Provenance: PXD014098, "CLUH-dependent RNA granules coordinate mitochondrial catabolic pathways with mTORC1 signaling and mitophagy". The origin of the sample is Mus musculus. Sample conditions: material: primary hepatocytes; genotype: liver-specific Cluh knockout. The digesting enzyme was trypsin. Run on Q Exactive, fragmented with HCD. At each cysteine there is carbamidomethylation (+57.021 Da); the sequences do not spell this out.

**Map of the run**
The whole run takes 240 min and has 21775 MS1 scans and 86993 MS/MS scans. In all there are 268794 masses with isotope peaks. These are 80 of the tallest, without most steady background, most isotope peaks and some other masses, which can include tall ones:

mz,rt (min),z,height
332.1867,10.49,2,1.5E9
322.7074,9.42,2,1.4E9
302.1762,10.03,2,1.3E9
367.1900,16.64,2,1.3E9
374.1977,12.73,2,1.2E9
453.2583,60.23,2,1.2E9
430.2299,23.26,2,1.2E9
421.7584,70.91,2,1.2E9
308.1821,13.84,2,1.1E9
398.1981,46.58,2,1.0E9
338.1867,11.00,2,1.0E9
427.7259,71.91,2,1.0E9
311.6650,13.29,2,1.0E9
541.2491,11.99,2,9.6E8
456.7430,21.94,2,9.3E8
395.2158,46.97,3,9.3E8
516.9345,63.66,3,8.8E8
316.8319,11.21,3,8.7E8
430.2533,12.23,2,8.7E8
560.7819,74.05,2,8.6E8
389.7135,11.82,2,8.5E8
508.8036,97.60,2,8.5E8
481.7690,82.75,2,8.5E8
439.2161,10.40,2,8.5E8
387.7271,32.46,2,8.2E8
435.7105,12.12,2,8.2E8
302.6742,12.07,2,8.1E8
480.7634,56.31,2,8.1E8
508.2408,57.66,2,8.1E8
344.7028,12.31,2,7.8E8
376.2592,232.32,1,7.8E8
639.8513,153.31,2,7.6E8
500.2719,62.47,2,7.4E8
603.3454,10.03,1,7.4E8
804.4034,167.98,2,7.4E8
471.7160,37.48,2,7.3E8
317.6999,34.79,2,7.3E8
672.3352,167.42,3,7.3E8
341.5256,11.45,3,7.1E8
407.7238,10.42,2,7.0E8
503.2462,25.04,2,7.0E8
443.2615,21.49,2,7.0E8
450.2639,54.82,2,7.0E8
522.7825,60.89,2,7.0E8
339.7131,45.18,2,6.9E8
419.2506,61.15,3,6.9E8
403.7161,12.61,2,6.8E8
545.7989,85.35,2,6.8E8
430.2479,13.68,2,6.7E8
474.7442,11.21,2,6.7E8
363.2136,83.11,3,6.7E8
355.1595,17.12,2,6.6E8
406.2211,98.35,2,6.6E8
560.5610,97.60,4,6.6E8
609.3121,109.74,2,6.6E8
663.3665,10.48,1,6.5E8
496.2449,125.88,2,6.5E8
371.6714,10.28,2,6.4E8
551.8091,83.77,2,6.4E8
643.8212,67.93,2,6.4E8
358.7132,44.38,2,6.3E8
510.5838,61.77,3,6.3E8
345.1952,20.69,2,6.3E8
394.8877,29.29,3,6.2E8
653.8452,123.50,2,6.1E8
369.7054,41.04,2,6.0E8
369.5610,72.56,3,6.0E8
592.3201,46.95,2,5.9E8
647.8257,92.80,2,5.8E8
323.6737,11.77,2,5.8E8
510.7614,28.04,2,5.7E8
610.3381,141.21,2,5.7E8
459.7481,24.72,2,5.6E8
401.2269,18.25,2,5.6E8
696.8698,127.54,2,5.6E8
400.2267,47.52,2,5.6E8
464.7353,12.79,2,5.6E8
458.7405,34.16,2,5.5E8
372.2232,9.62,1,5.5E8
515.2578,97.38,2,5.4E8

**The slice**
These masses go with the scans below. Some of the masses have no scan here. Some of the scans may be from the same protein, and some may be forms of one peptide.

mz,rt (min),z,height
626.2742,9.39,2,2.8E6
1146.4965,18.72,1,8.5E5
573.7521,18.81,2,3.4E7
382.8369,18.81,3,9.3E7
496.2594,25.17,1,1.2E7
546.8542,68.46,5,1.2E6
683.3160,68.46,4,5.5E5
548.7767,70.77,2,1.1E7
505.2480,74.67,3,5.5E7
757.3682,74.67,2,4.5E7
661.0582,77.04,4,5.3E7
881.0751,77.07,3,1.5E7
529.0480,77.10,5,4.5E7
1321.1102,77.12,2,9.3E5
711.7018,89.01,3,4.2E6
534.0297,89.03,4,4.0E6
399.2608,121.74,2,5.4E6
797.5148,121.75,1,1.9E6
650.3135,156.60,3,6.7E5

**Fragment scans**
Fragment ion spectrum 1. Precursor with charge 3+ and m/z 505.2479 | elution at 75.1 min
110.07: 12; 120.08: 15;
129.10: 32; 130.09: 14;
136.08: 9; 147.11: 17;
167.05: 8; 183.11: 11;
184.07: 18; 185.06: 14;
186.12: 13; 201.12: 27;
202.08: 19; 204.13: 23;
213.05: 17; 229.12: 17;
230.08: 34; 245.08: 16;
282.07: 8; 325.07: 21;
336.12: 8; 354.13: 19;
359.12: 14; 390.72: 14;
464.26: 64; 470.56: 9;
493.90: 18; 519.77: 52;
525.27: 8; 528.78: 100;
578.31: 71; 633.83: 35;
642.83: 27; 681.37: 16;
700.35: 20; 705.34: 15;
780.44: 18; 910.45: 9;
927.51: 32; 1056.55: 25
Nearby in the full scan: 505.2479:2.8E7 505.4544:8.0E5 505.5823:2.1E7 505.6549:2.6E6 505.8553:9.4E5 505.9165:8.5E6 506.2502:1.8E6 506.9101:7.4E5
Putative IDs: {"NDEVEFVRTGYGK": "99%"}
Fragment ions:
mz,ion
120.08,imm F
129.10,y1-H2O+
130.09,y1-NH3+
136.08,imm Y
147.11,y1+
186.12,y2-H2O+
201.12,internal EV-CO
202.08,a2+
204.13,y2+
213.05,b2-NH3+
229.12,internal EV
230.08,b2+
245.08,internal DE
359.12,b3+
390.72,y7++
464.26,y8++
519.77,y9-H2O++
525.27,y5+
528.78,y9++
578.31,y10++
633.83,y11-H2O++
642.83,y11++
681.37,y6+
700.35,y12++
780.44,y7+
927.51,y8+
1056.55,y9+

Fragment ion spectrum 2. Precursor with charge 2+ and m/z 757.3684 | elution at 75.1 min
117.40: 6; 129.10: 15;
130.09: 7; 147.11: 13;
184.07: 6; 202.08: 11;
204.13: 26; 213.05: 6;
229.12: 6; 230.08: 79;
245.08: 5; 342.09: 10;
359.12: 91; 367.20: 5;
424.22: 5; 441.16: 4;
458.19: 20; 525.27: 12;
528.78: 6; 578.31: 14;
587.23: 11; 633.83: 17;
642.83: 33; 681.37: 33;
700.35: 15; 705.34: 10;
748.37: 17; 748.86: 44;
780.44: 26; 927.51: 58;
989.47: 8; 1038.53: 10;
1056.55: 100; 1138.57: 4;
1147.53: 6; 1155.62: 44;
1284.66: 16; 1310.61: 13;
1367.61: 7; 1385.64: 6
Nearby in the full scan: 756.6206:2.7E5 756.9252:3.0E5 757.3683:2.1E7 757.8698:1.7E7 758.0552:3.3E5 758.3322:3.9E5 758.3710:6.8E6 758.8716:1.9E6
Same neutral mass as scan 1, at another charge and at about the same time. The peaks in common include scan 1's y6+, y7+, y8+, y9+, y9++, y10++, y11++ and y12++.
Putative IDs: {"NDEVEFVRTGYGK": "99%"}
Fragment ions:
mz,ion
129.10,y1-H2O+
130.09,y1-NH3+
147.11,y1+
202.08,a2+
204.13,y2+
213.05,b2-NH3+
229.12,internal EV
230.08,b2+
245.08,internal DE
342.09,b3-NH3+
359.12,b3+
367.20,y3+
424.22,y4+
441.16,b4-NH3+
458.19,b4+
525.27,y5+
528.78,y9++
578.31,y10++
587.23,b5+
633.83,y11-H2O++
642.83,y11++
681.37,y6+
700.35,y12++
748.37,parent-H2O++
748.86,parent-NH3++
780.44,y7+
927.51,y8+
989.47,b8+
1038.53,y9-H2O+
1056.55,y9+
1147.53,b10+
1155.62,y10+
1284.66,y11+
1310.61,b11+

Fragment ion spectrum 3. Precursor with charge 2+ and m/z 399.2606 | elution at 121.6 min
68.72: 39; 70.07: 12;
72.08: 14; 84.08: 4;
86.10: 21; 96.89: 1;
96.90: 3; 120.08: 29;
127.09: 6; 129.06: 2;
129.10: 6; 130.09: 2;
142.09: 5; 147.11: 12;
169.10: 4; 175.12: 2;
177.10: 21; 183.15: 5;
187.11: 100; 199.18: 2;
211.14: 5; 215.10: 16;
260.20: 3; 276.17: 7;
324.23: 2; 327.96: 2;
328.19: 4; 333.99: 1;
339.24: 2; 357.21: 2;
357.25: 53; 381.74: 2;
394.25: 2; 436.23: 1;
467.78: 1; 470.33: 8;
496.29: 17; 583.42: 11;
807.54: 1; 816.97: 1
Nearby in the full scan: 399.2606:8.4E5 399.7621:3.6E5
Putative IDs: {"DVLLPLK": "99%"}
Fragment ions:
mz,ion
70.07,imm P
72.08,imm V
84.08,imm K-NH3
86.10,imm L/I
129.10,y1-H2O+
130.09,y1-NH3+
147.11,y1+
183.15,internal LP-CO
187.11,a2+
211.14,internal LP
215.10,b2+
260.20,y2+
324.23,internal LLP
328.19,b3+
339.24,y3-H2O+
357.25,y3+
470.33,y4+
583.42,y5+

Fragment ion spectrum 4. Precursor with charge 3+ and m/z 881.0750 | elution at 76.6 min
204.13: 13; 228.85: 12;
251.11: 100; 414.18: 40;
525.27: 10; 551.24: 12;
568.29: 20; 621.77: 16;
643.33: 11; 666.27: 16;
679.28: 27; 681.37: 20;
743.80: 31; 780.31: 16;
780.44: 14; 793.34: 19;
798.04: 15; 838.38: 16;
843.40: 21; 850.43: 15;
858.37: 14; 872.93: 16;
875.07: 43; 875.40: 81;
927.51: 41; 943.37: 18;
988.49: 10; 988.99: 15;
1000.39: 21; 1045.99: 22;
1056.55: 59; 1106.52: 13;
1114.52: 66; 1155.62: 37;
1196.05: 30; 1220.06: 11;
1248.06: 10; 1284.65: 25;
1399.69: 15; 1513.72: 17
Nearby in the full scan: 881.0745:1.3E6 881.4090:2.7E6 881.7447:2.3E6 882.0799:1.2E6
Compared with scan 2, the neutral mass is about 1127.48 Da heavier. The peaks in common include that scan's y2+, y5+, y6+, y7+, y8+, y9+, y10+ and y11+.
Putative IDs: {"(+42.01)-AHYHDNYGKNDEVEFVRTGYGK": "99%"}
Fragment ions:
mz,ion
204.13,y2+
251.11,b2+
414.18,b3+
525.27,y5+
551.24,b4+
621.77,b10++
666.27,b5+
679.28,b11++
681.37,y6+
743.80,b12++
780.31,b6+
780.44,y7+
793.34,b13++
843.40,y21+++
875.07,parent-H2O+++
875.40,parent-NH3+++
927.51,y8+
943.37,b7+
988.49,y17++
988.99,y17++ isotope
1000.39,b8+
1045.99,y18++
1056.55,y9+
1114.52,y19++
1155.62,y10+
1196.05,y20++
1248.06,b21++
1284.65,y11+
1399.69,y12+
1513.72,y13+

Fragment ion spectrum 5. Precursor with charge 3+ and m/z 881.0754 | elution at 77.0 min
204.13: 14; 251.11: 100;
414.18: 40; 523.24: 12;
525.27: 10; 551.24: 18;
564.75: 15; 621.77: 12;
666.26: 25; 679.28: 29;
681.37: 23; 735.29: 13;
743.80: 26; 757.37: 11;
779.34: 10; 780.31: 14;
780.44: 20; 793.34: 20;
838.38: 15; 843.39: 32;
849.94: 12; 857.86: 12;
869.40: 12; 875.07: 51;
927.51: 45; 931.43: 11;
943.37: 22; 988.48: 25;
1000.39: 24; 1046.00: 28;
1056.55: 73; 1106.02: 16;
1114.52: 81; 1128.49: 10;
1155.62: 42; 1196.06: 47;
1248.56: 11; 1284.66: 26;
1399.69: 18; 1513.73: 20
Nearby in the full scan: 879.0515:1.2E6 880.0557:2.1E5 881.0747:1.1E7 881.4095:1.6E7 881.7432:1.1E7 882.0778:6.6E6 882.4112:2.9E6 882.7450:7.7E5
The same precursor as scan 4 and at about the same time. Shared peaks include scan 4's y11+, y12+, y13+, y17++, y18++, y19++, y20++ and y21+++.
Putative IDs: {"(+42.01)-AHYHDNYGKNDEVEFVRTGYGK": "99%"}
Fragment ions:
mz,ion
204.13,y2+
251.11,b2+
414.18,b3+
523.24,a4+
525.27,y5+
551.24,b4+
564.75,b9++
621.77,b10++
666.26,b5+
679.28,b11++
681.37,y6+
735.29,b12-NH3++
743.80,b12++
757.37,y13++
780.31,b6+
780.44,y7+
793.34,b13++
843.39,y21+++
857.86,b14++
875.07,parent-H2O+++
927.51,y8+
943.37,b7+
988.48,y17++
1000.39,b8+
1046.00,y18++
1056.55,y9+
1106.02,y19-NH3++
1114.52,y19++
1128.49,b9+
1155.62,y10+
1196.06,y20++
1284.66,y11+
1399.69,y12+
1513.73,y13+

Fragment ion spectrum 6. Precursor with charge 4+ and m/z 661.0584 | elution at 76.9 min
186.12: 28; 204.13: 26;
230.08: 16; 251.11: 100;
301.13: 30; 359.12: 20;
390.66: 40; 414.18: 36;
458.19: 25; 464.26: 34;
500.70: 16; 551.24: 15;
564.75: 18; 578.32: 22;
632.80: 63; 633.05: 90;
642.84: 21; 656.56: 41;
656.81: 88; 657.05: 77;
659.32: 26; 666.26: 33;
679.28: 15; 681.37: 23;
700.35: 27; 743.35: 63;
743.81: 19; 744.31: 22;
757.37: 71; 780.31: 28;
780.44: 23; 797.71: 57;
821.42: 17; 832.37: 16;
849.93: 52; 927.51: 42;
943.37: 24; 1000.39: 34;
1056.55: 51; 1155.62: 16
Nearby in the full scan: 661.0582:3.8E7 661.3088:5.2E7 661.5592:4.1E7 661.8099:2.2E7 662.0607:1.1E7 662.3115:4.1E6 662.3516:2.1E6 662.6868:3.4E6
Same neutral mass as scan 5, at another charge and at about the same time. The peaks in common include that scan's b12++, y2+, y6+, y7+, y8+, y9+, y10+ and y13++.
Putative IDs: {"(+42.01)-AHYHDNYGKNDEVEFVRTGYGK": "99%"}
Fragment ions:
mz,ion
186.12,y2-H2O+
204.13,y2+
230.08,internal DN
251.11,b2+
301.13,internal HY
359.12,internal NDE
390.66,b6++
414.18,b3+
458.19,internal NDEV
464.26,y8++
500.70,b8++
551.24,b4+
564.75,b9++
578.32,y10++
632.80,y21++++
633.05,y21++++ isotope
642.84,y11++
656.56,parent-H2O++++
656.81,parent-NH3++++
657.05,parent-NH3++++ isotope
659.32,y17+++
666.26,b5+
679.28,b11++
681.37,y6+
700.35,y12++
743.35,y19+++
743.81,b12++
744.31,b12++ isotope
757.37,y13++
780.31,b6+
780.44,y7+
797.71,y20+++
821.42,y14++
832.37,b21+++
849.93,y15++
927.51,y8+
943.37,b7+
1000.39,b8+
1056.55,y9+
1155.62,y10+

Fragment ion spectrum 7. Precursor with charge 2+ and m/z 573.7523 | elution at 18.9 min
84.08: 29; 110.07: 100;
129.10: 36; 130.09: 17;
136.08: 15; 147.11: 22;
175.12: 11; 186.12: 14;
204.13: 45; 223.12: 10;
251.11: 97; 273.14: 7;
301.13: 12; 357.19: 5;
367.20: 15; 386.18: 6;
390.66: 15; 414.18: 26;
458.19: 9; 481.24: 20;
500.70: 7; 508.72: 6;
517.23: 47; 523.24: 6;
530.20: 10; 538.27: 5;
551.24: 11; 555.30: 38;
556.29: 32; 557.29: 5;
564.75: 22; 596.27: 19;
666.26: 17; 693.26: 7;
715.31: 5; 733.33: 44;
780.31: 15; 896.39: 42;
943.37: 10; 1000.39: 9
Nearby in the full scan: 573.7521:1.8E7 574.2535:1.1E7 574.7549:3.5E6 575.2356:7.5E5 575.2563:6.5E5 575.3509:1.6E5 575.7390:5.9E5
Compared with scan 4, this peptide measures about 1494.71 Da lighter. Shared peaks include that scan's b2+, b3+, b4+, b5+, b6+, b7+, b8+ and y2+. Shifted by that mass, divided by the ion's charge: that scan's b21++ to 500.70 (b8++ here).
Putative IDs: {"(+42.01)-AHYHDNYGK": "99%"}
Fragment ions:
mz,ion
84.08,imm K-NH3
110.07,imm H
129.10,y1-H2O+
130.09,y1-NH3+
136.08,imm Y
147.11,y1+
186.12,y2-H2O+
204.13,y2+
223.12,a2+
251.11,b2+
273.14,internal HY-CO
301.13,internal HY
367.20,y3+
386.18,a3+
390.66,b6++
414.18,b3+
481.24,y4+
500.70,b8++
508.72,y8-NH3++
517.23,y8++
523.24,a4+
530.20,internal YHDN
551.24,b4+
564.75,parent-H2O++
596.27,y5+
666.26,b5+
715.31,y6-H2O+
733.33,y6+
780.31,b6+
896.39,y7+
943.37,b7+
1000.39,b8+

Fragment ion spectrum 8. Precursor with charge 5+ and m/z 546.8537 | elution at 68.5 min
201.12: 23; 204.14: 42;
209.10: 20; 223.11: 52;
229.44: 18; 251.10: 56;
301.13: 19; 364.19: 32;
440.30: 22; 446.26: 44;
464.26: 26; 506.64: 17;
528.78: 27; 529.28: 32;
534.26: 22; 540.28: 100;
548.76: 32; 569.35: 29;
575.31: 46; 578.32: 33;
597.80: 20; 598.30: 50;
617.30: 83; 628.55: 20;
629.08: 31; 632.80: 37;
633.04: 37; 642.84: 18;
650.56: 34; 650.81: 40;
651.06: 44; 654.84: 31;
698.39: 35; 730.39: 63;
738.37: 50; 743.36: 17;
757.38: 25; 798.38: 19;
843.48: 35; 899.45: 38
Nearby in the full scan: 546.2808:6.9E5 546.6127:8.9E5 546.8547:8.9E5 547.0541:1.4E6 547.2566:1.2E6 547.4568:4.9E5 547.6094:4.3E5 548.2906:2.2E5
Compared with scan 2, the neutral mass is about 1216.51 Da heavier. The peaks in common include that scan's y2+, y9++, y10++ and y11++.
Putative IDs: {"MAHYHDNYGKNDEVEFVRTGYGK": "90%"}
Fragment ions:
mz,ion
204.14,y2+
464.26,y8++
528.78,y9++
529.28,y9++ isotope
578.32,y10++
642.84,y11++
743.36,y19+++
757.38,y13++
Further peaks fit a co-eluting peptide: VRALEESNYELEGK, 3+, precursor 546.28. Ions: b4+ 440.30, y4+ 446.26, b5+ 569.35, y5+ 575.31, b6+ 698.39

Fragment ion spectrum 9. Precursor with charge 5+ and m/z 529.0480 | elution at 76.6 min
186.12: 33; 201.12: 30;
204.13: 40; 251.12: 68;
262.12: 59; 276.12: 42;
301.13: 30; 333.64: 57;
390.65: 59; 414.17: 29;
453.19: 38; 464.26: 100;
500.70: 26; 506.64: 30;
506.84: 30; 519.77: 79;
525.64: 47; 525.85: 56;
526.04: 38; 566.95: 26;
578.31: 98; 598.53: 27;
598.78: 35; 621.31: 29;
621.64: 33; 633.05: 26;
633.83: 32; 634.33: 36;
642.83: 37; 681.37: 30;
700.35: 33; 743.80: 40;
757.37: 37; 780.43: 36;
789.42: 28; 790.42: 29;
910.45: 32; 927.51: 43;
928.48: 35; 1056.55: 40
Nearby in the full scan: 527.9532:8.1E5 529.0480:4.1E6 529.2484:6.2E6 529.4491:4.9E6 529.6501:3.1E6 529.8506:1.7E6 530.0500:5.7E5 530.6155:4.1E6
The same neutral mass as scan 4, at another charge and at about the same time. Recurring here: scan 4's b2+, b3+, b12++, y2+, y6+, y7+, y8+ and y9+.
Putative IDs: {"(+42.01)-AHYHDNYGKNDEVEFVRTGYGK": "99%"}
Fragment ions:
mz,ion
186.12,y2-H2O+
204.13,y2+
251.12,b2+
276.12,b4++
301.13,internal HY
333.64,b5++
390.65,b6++
414.17,b3+
453.19,b11+++
464.26,y8++
500.70,b8++
519.77,y9-H2O++
525.64,parent-NH3^5
525.85,parent-NH3^5 isotope
526.04,parent-NH3^5 2nd isotope
566.95,y15+++
578.31,y10++
621.31,y16+++
633.83,y11-H2O++
634.33,y11-NH3++
642.83,y11++
681.37,y6+
700.35,y12++
743.80,b12++
757.37,y13++
780.43,y7+
927.51,y8+
1056.55,y9+

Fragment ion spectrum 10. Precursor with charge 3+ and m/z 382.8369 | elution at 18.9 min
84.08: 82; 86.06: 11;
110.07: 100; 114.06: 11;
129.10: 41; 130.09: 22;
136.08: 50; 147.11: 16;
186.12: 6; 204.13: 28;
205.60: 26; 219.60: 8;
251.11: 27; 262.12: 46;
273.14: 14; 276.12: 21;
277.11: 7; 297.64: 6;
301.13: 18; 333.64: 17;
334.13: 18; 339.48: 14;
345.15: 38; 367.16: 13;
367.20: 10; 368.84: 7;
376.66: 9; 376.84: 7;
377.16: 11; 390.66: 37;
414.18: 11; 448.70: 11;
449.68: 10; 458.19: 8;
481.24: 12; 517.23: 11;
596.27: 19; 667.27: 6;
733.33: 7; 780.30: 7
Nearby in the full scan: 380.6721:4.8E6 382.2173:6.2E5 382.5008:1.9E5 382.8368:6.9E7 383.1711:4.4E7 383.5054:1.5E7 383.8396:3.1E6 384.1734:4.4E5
The same neutral mass as scan 7, at another charge and at about the same time. The peaks in common include scan 7's b6++, y1+, y2+, y3+, y4+, y5+, y6+ and y8++.
Putative IDs: {"(+42.01)-AHYHDNYGK": "99%"}
Fragment ions:
mz,ion
84.08,imm K-NH3
86.06,a1+
110.07,imm H
114.06,b1+
129.10,y1-H2O+
130.09,y1-NH3+
136.08,imm Y
147.11,y1+
186.12,y2-H2O+
204.13,y2+
251.11,b2+
273.14,internal HY-CO
276.12,b4++
301.13,internal HY
333.64,b5++
345.15,y8+++
367.20,y3+
376.84,parent-H2O+++
377.16,parent-NH3+++
390.66,b6++
414.18,b3+
448.70,y7++
481.24,y4+
517.23,y8++
596.27,y5+
733.33,y6+
780.30,b6+

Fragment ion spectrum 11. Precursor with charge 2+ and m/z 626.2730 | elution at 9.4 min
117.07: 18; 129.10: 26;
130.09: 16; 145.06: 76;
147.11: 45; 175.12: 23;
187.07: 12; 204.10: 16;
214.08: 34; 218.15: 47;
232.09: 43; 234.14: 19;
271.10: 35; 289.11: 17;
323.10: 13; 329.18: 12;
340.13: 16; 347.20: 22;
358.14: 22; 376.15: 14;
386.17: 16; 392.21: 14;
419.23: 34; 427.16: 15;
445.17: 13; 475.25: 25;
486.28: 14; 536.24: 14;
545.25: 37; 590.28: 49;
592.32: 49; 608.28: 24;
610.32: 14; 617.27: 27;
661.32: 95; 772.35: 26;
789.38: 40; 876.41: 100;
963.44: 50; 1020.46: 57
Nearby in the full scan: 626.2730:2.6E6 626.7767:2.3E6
Putative IDs: {"SGSGSSQADQEAK": "90%"}
Fragment ions:
mz,ion
117.07,a2+
129.10,y1-H2O+
130.09,y1-NH3+
145.06,b2+
147.11,y1+
187.07,internal AD
204.10,a3+
214.08,b3-H2O+
218.15,y2+
232.09,b3+
271.10,b4-H2O+
289.11,b4+
329.18,y3-H2O+
347.20,y3+
358.14,b5-H2O+
376.15,b5+
445.17,b6-H2O+
475.25,y4+
545.25,y11-H2O++
590.28,y5+
617.27,parent-H2O++
661.32,y6+
772.35,y7-NH3+
789.38,y7+
876.41,y8+
963.44,y9+
1020.46,y10+

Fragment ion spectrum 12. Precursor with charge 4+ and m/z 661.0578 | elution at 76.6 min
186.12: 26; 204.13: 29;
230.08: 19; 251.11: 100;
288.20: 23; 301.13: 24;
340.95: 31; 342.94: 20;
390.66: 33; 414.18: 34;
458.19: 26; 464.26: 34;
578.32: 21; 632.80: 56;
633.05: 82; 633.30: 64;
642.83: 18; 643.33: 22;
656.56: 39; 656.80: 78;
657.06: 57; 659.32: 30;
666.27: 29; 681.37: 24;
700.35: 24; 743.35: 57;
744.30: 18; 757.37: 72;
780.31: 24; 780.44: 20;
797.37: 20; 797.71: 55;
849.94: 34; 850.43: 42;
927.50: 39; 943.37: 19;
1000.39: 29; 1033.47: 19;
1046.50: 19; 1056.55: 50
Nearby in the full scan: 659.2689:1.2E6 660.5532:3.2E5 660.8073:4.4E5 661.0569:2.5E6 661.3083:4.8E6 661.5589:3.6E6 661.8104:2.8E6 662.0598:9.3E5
Same neutral mass as scan 4, at another charge and at about the same time. Recurring here: scan 4's b6+, b7+, b8+, y2+, y6+, y7+, y8+ and y9+.
Putative IDs: {"(+42.01)-AHYHDNYGKNDEVEFVRTGYGK": "99%"}
Fragment ions:
mz,ion
186.12,y2-H2O+
204.13,y2+
230.08,internal DN
251.11,b2+
301.13,internal HY
390.66,b6++
414.18,b3+
458.19,internal NDEV
464.26,y8++
578.32,y10++
632.80,y21++++
633.05,y21++++ isotope
633.30,y21++++ 2nd isotope
642.83,y11++
643.33,y11++ isotope
656.56,parent-H2O++++
656.80,parent-NH3++++
657.06,parent-NH3++++ isotope
659.32,y17+++
666.27,b5+
681.37,y6+
700.35,y12++
743.35,y19+++
757.37,y13++
780.31,b6+
780.44,y7+
797.71,y20+++
849.94,y15++
927.50,y8+
943.37,b7+
1000.39,b8+
1056.55,y9+

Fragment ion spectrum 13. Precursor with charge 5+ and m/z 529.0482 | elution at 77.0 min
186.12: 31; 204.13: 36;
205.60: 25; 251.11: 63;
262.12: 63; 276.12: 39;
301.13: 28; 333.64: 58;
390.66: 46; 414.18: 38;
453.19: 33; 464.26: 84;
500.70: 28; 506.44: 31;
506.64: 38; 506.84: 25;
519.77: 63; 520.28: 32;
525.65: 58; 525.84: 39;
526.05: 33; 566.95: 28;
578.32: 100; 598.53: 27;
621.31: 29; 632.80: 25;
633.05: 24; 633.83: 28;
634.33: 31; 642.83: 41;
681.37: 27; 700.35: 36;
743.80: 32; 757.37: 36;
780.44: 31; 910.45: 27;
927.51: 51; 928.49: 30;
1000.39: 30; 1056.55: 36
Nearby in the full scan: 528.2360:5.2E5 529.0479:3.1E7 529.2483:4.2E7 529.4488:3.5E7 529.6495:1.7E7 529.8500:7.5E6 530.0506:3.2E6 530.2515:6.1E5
The same neutral mass as scan 6, at another charge and at about the same time. The peaks in common include scan 6's y7+, y8+, y8++, y9+, y10++, y11++, y12++ and y13++.
Putative IDs: {"(+42.01)-AHYHDNYGKNDEVEFVRTGYGK": "99%"}
Fragment ions:
mz,ion
186.12,y2-H2O+
204.13,y2+
251.11,b2+
276.12,b4++
301.13,internal HY
333.64,b5++
390.66,b6++
414.18,b3+
453.19,b11+++
464.26,y8++
500.70,b8++
506.44,y21^5
506.64,y21^5 isotope
506.84,y21^5 2nd isotope
519.77,y9-H2O++
525.65,parent-NH3^5
525.84,parent-NH3^5 isotope
526.05,parent-NH3^5 2nd isotope
566.95,y15+++
578.32,y10++
621.31,y16+++
633.83,y11-H2O++
634.33,y11-H2O++ isotope
642.83,y11++
681.37,y6+
700.35,y12++
743.80,b12++
757.37,y13++
780.44,y7+
927.51,y8+
1000.39,b8+
1056.55,y9+

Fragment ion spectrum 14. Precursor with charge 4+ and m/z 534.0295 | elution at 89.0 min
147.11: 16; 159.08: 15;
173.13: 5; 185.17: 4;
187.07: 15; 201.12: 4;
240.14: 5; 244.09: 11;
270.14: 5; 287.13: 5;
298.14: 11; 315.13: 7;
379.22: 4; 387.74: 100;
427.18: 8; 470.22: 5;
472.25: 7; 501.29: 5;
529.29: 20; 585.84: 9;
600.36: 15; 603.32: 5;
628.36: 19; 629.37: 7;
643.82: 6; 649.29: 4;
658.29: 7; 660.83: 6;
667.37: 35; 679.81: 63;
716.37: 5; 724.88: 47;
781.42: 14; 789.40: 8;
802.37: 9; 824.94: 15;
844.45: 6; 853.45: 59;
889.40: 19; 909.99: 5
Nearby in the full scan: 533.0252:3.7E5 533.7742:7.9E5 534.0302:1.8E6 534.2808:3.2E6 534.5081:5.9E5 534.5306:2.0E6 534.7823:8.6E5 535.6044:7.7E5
Putative IDs: {"GEGAIGSLDYTPEERRALAK": "99%"}
Fragment ions:
mz,ion
147.11,y1+
159.08,a2+
187.07,b2+
201.12,y2-NH3+
244.09,b3+
287.13,a4+
315.13,b4+
585.84,y10++
667.37,y11++
716.37,y12-NH3++
724.88,y12++
781.42,y13++
824.94,y14++
844.45,y15-H2O++
853.45,y15++
909.99,y16++

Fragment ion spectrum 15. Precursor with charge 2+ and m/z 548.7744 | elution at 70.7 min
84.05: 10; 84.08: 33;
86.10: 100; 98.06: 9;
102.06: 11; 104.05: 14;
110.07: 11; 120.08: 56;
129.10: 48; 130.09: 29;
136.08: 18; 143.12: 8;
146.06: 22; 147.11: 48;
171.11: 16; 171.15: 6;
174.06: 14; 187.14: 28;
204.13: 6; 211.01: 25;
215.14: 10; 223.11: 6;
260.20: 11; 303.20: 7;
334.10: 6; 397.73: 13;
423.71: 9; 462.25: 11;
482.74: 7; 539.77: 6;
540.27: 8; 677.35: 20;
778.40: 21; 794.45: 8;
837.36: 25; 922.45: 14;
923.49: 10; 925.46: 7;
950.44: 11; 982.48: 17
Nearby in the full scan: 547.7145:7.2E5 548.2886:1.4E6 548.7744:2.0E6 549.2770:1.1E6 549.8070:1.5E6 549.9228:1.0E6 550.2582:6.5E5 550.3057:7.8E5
Putative IDs: {"(+42.01)-METRYNLK": "90%"}
Fragment ions:
mz,ion
84.05,imm E-H2O
84.08,imm K-NH3
86.10,imm L/I
102.06,imm E
104.05,imm M
129.10,y1-H2O+
130.09,y1-NH3+
136.08,imm Y
146.06,a1+
147.11,y1+
174.06,b1+
260.20,y2+
397.73,y6++
462.25,y7++
539.77,parent-H2O++
540.27,parent-NH3++
794.45,y6+
837.36,b6+
922.45,a7+
923.49,y7+
950.44,b7+

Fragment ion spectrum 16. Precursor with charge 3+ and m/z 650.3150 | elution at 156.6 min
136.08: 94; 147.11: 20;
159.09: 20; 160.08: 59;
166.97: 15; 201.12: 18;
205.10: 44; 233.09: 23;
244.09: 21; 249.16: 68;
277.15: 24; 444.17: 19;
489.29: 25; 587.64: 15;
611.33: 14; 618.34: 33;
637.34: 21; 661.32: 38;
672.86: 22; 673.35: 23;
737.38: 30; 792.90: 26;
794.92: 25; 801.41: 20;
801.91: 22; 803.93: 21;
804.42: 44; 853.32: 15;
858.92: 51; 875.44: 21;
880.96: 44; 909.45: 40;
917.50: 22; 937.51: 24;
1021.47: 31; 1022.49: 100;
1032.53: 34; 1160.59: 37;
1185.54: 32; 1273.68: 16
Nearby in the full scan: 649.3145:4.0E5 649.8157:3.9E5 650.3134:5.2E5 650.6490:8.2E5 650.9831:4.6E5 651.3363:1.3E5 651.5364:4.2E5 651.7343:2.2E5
Putative IDs: {"AEM(+15.99)QELAQREEEASRR": "80%"}
Fragment ions:
mz,ion
489.29,y4+
618.34,y5+
672.86,y11++
673.35,y11++ isotope
737.38,y12++
792.90,y13-NH3++
801.41,y13++
801.91,y13++ isotope
1032.53,y8+
1160.59,y9+
1185.54,b10-NH3+

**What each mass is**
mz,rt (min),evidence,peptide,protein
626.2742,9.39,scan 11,SGSGSSQADQEAK,Ube2j1
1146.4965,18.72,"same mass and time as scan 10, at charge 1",(+42.01)-AHYHDNYGK,Uox
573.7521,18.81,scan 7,(+42.01)-AHYHDNYGK,Uox
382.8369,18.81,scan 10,(+42.01)-AHYHDNYGK,Uox
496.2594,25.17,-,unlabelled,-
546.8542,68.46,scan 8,MAHYHDNYGKNDEVEFVRTGYGK,Uox
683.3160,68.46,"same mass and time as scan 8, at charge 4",MAHYHDNYGKNDEVEFVRTGYGK,Uox
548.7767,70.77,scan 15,(+42.01)-METRYNLK,Ube2j1
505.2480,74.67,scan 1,NDEVEFVRTGYGK,Uox
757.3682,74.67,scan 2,NDEVEFVRTGYGK,Uox
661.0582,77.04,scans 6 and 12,(+42.01)-AHYHDNYGKNDEVEFVRTGYGK,Uox
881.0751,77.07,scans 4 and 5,(+42.01)-AHYHDNYGKNDEVEFVRTGYGK,Uox
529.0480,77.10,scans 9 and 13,(+42.01)-AHYHDNYGKNDEVEFVRTGYGK,Uox
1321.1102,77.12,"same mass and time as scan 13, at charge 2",(+42.01)-AHYHDNYGKNDEVEFVRTGYGK,Uox
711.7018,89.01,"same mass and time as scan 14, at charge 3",GEGAIGSLDYTPEERRALAK,Ube2j1
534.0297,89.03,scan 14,GEGAIGSLDYTPEERRALAK,Ube2j1
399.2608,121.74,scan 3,DVLLPLK,Ube2j1
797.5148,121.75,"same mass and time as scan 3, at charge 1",DVLLPLK,Ube2j1
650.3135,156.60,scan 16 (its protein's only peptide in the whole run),AEM(+15.99)QELAQREEEASRR (uncertain),"Myo18b, if the peptide is right (rests on one peptide)"

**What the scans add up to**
- Scans 1, 2, 4, 5, 6, 7, 8, 9, 10, 12 and 13: 4 peptides of Uricase (Uox, P25688). These scans cover residues 1-23 of its 303 residues.
- Scans 3, 11, 14 and 15: 4 peptides of Ubiquitin-conjugating enzyme E2 J1 (Ube2j1, Q9JJZ4). These scans cover residues 1-8, 123-142 and 158-177 of its 318 residues.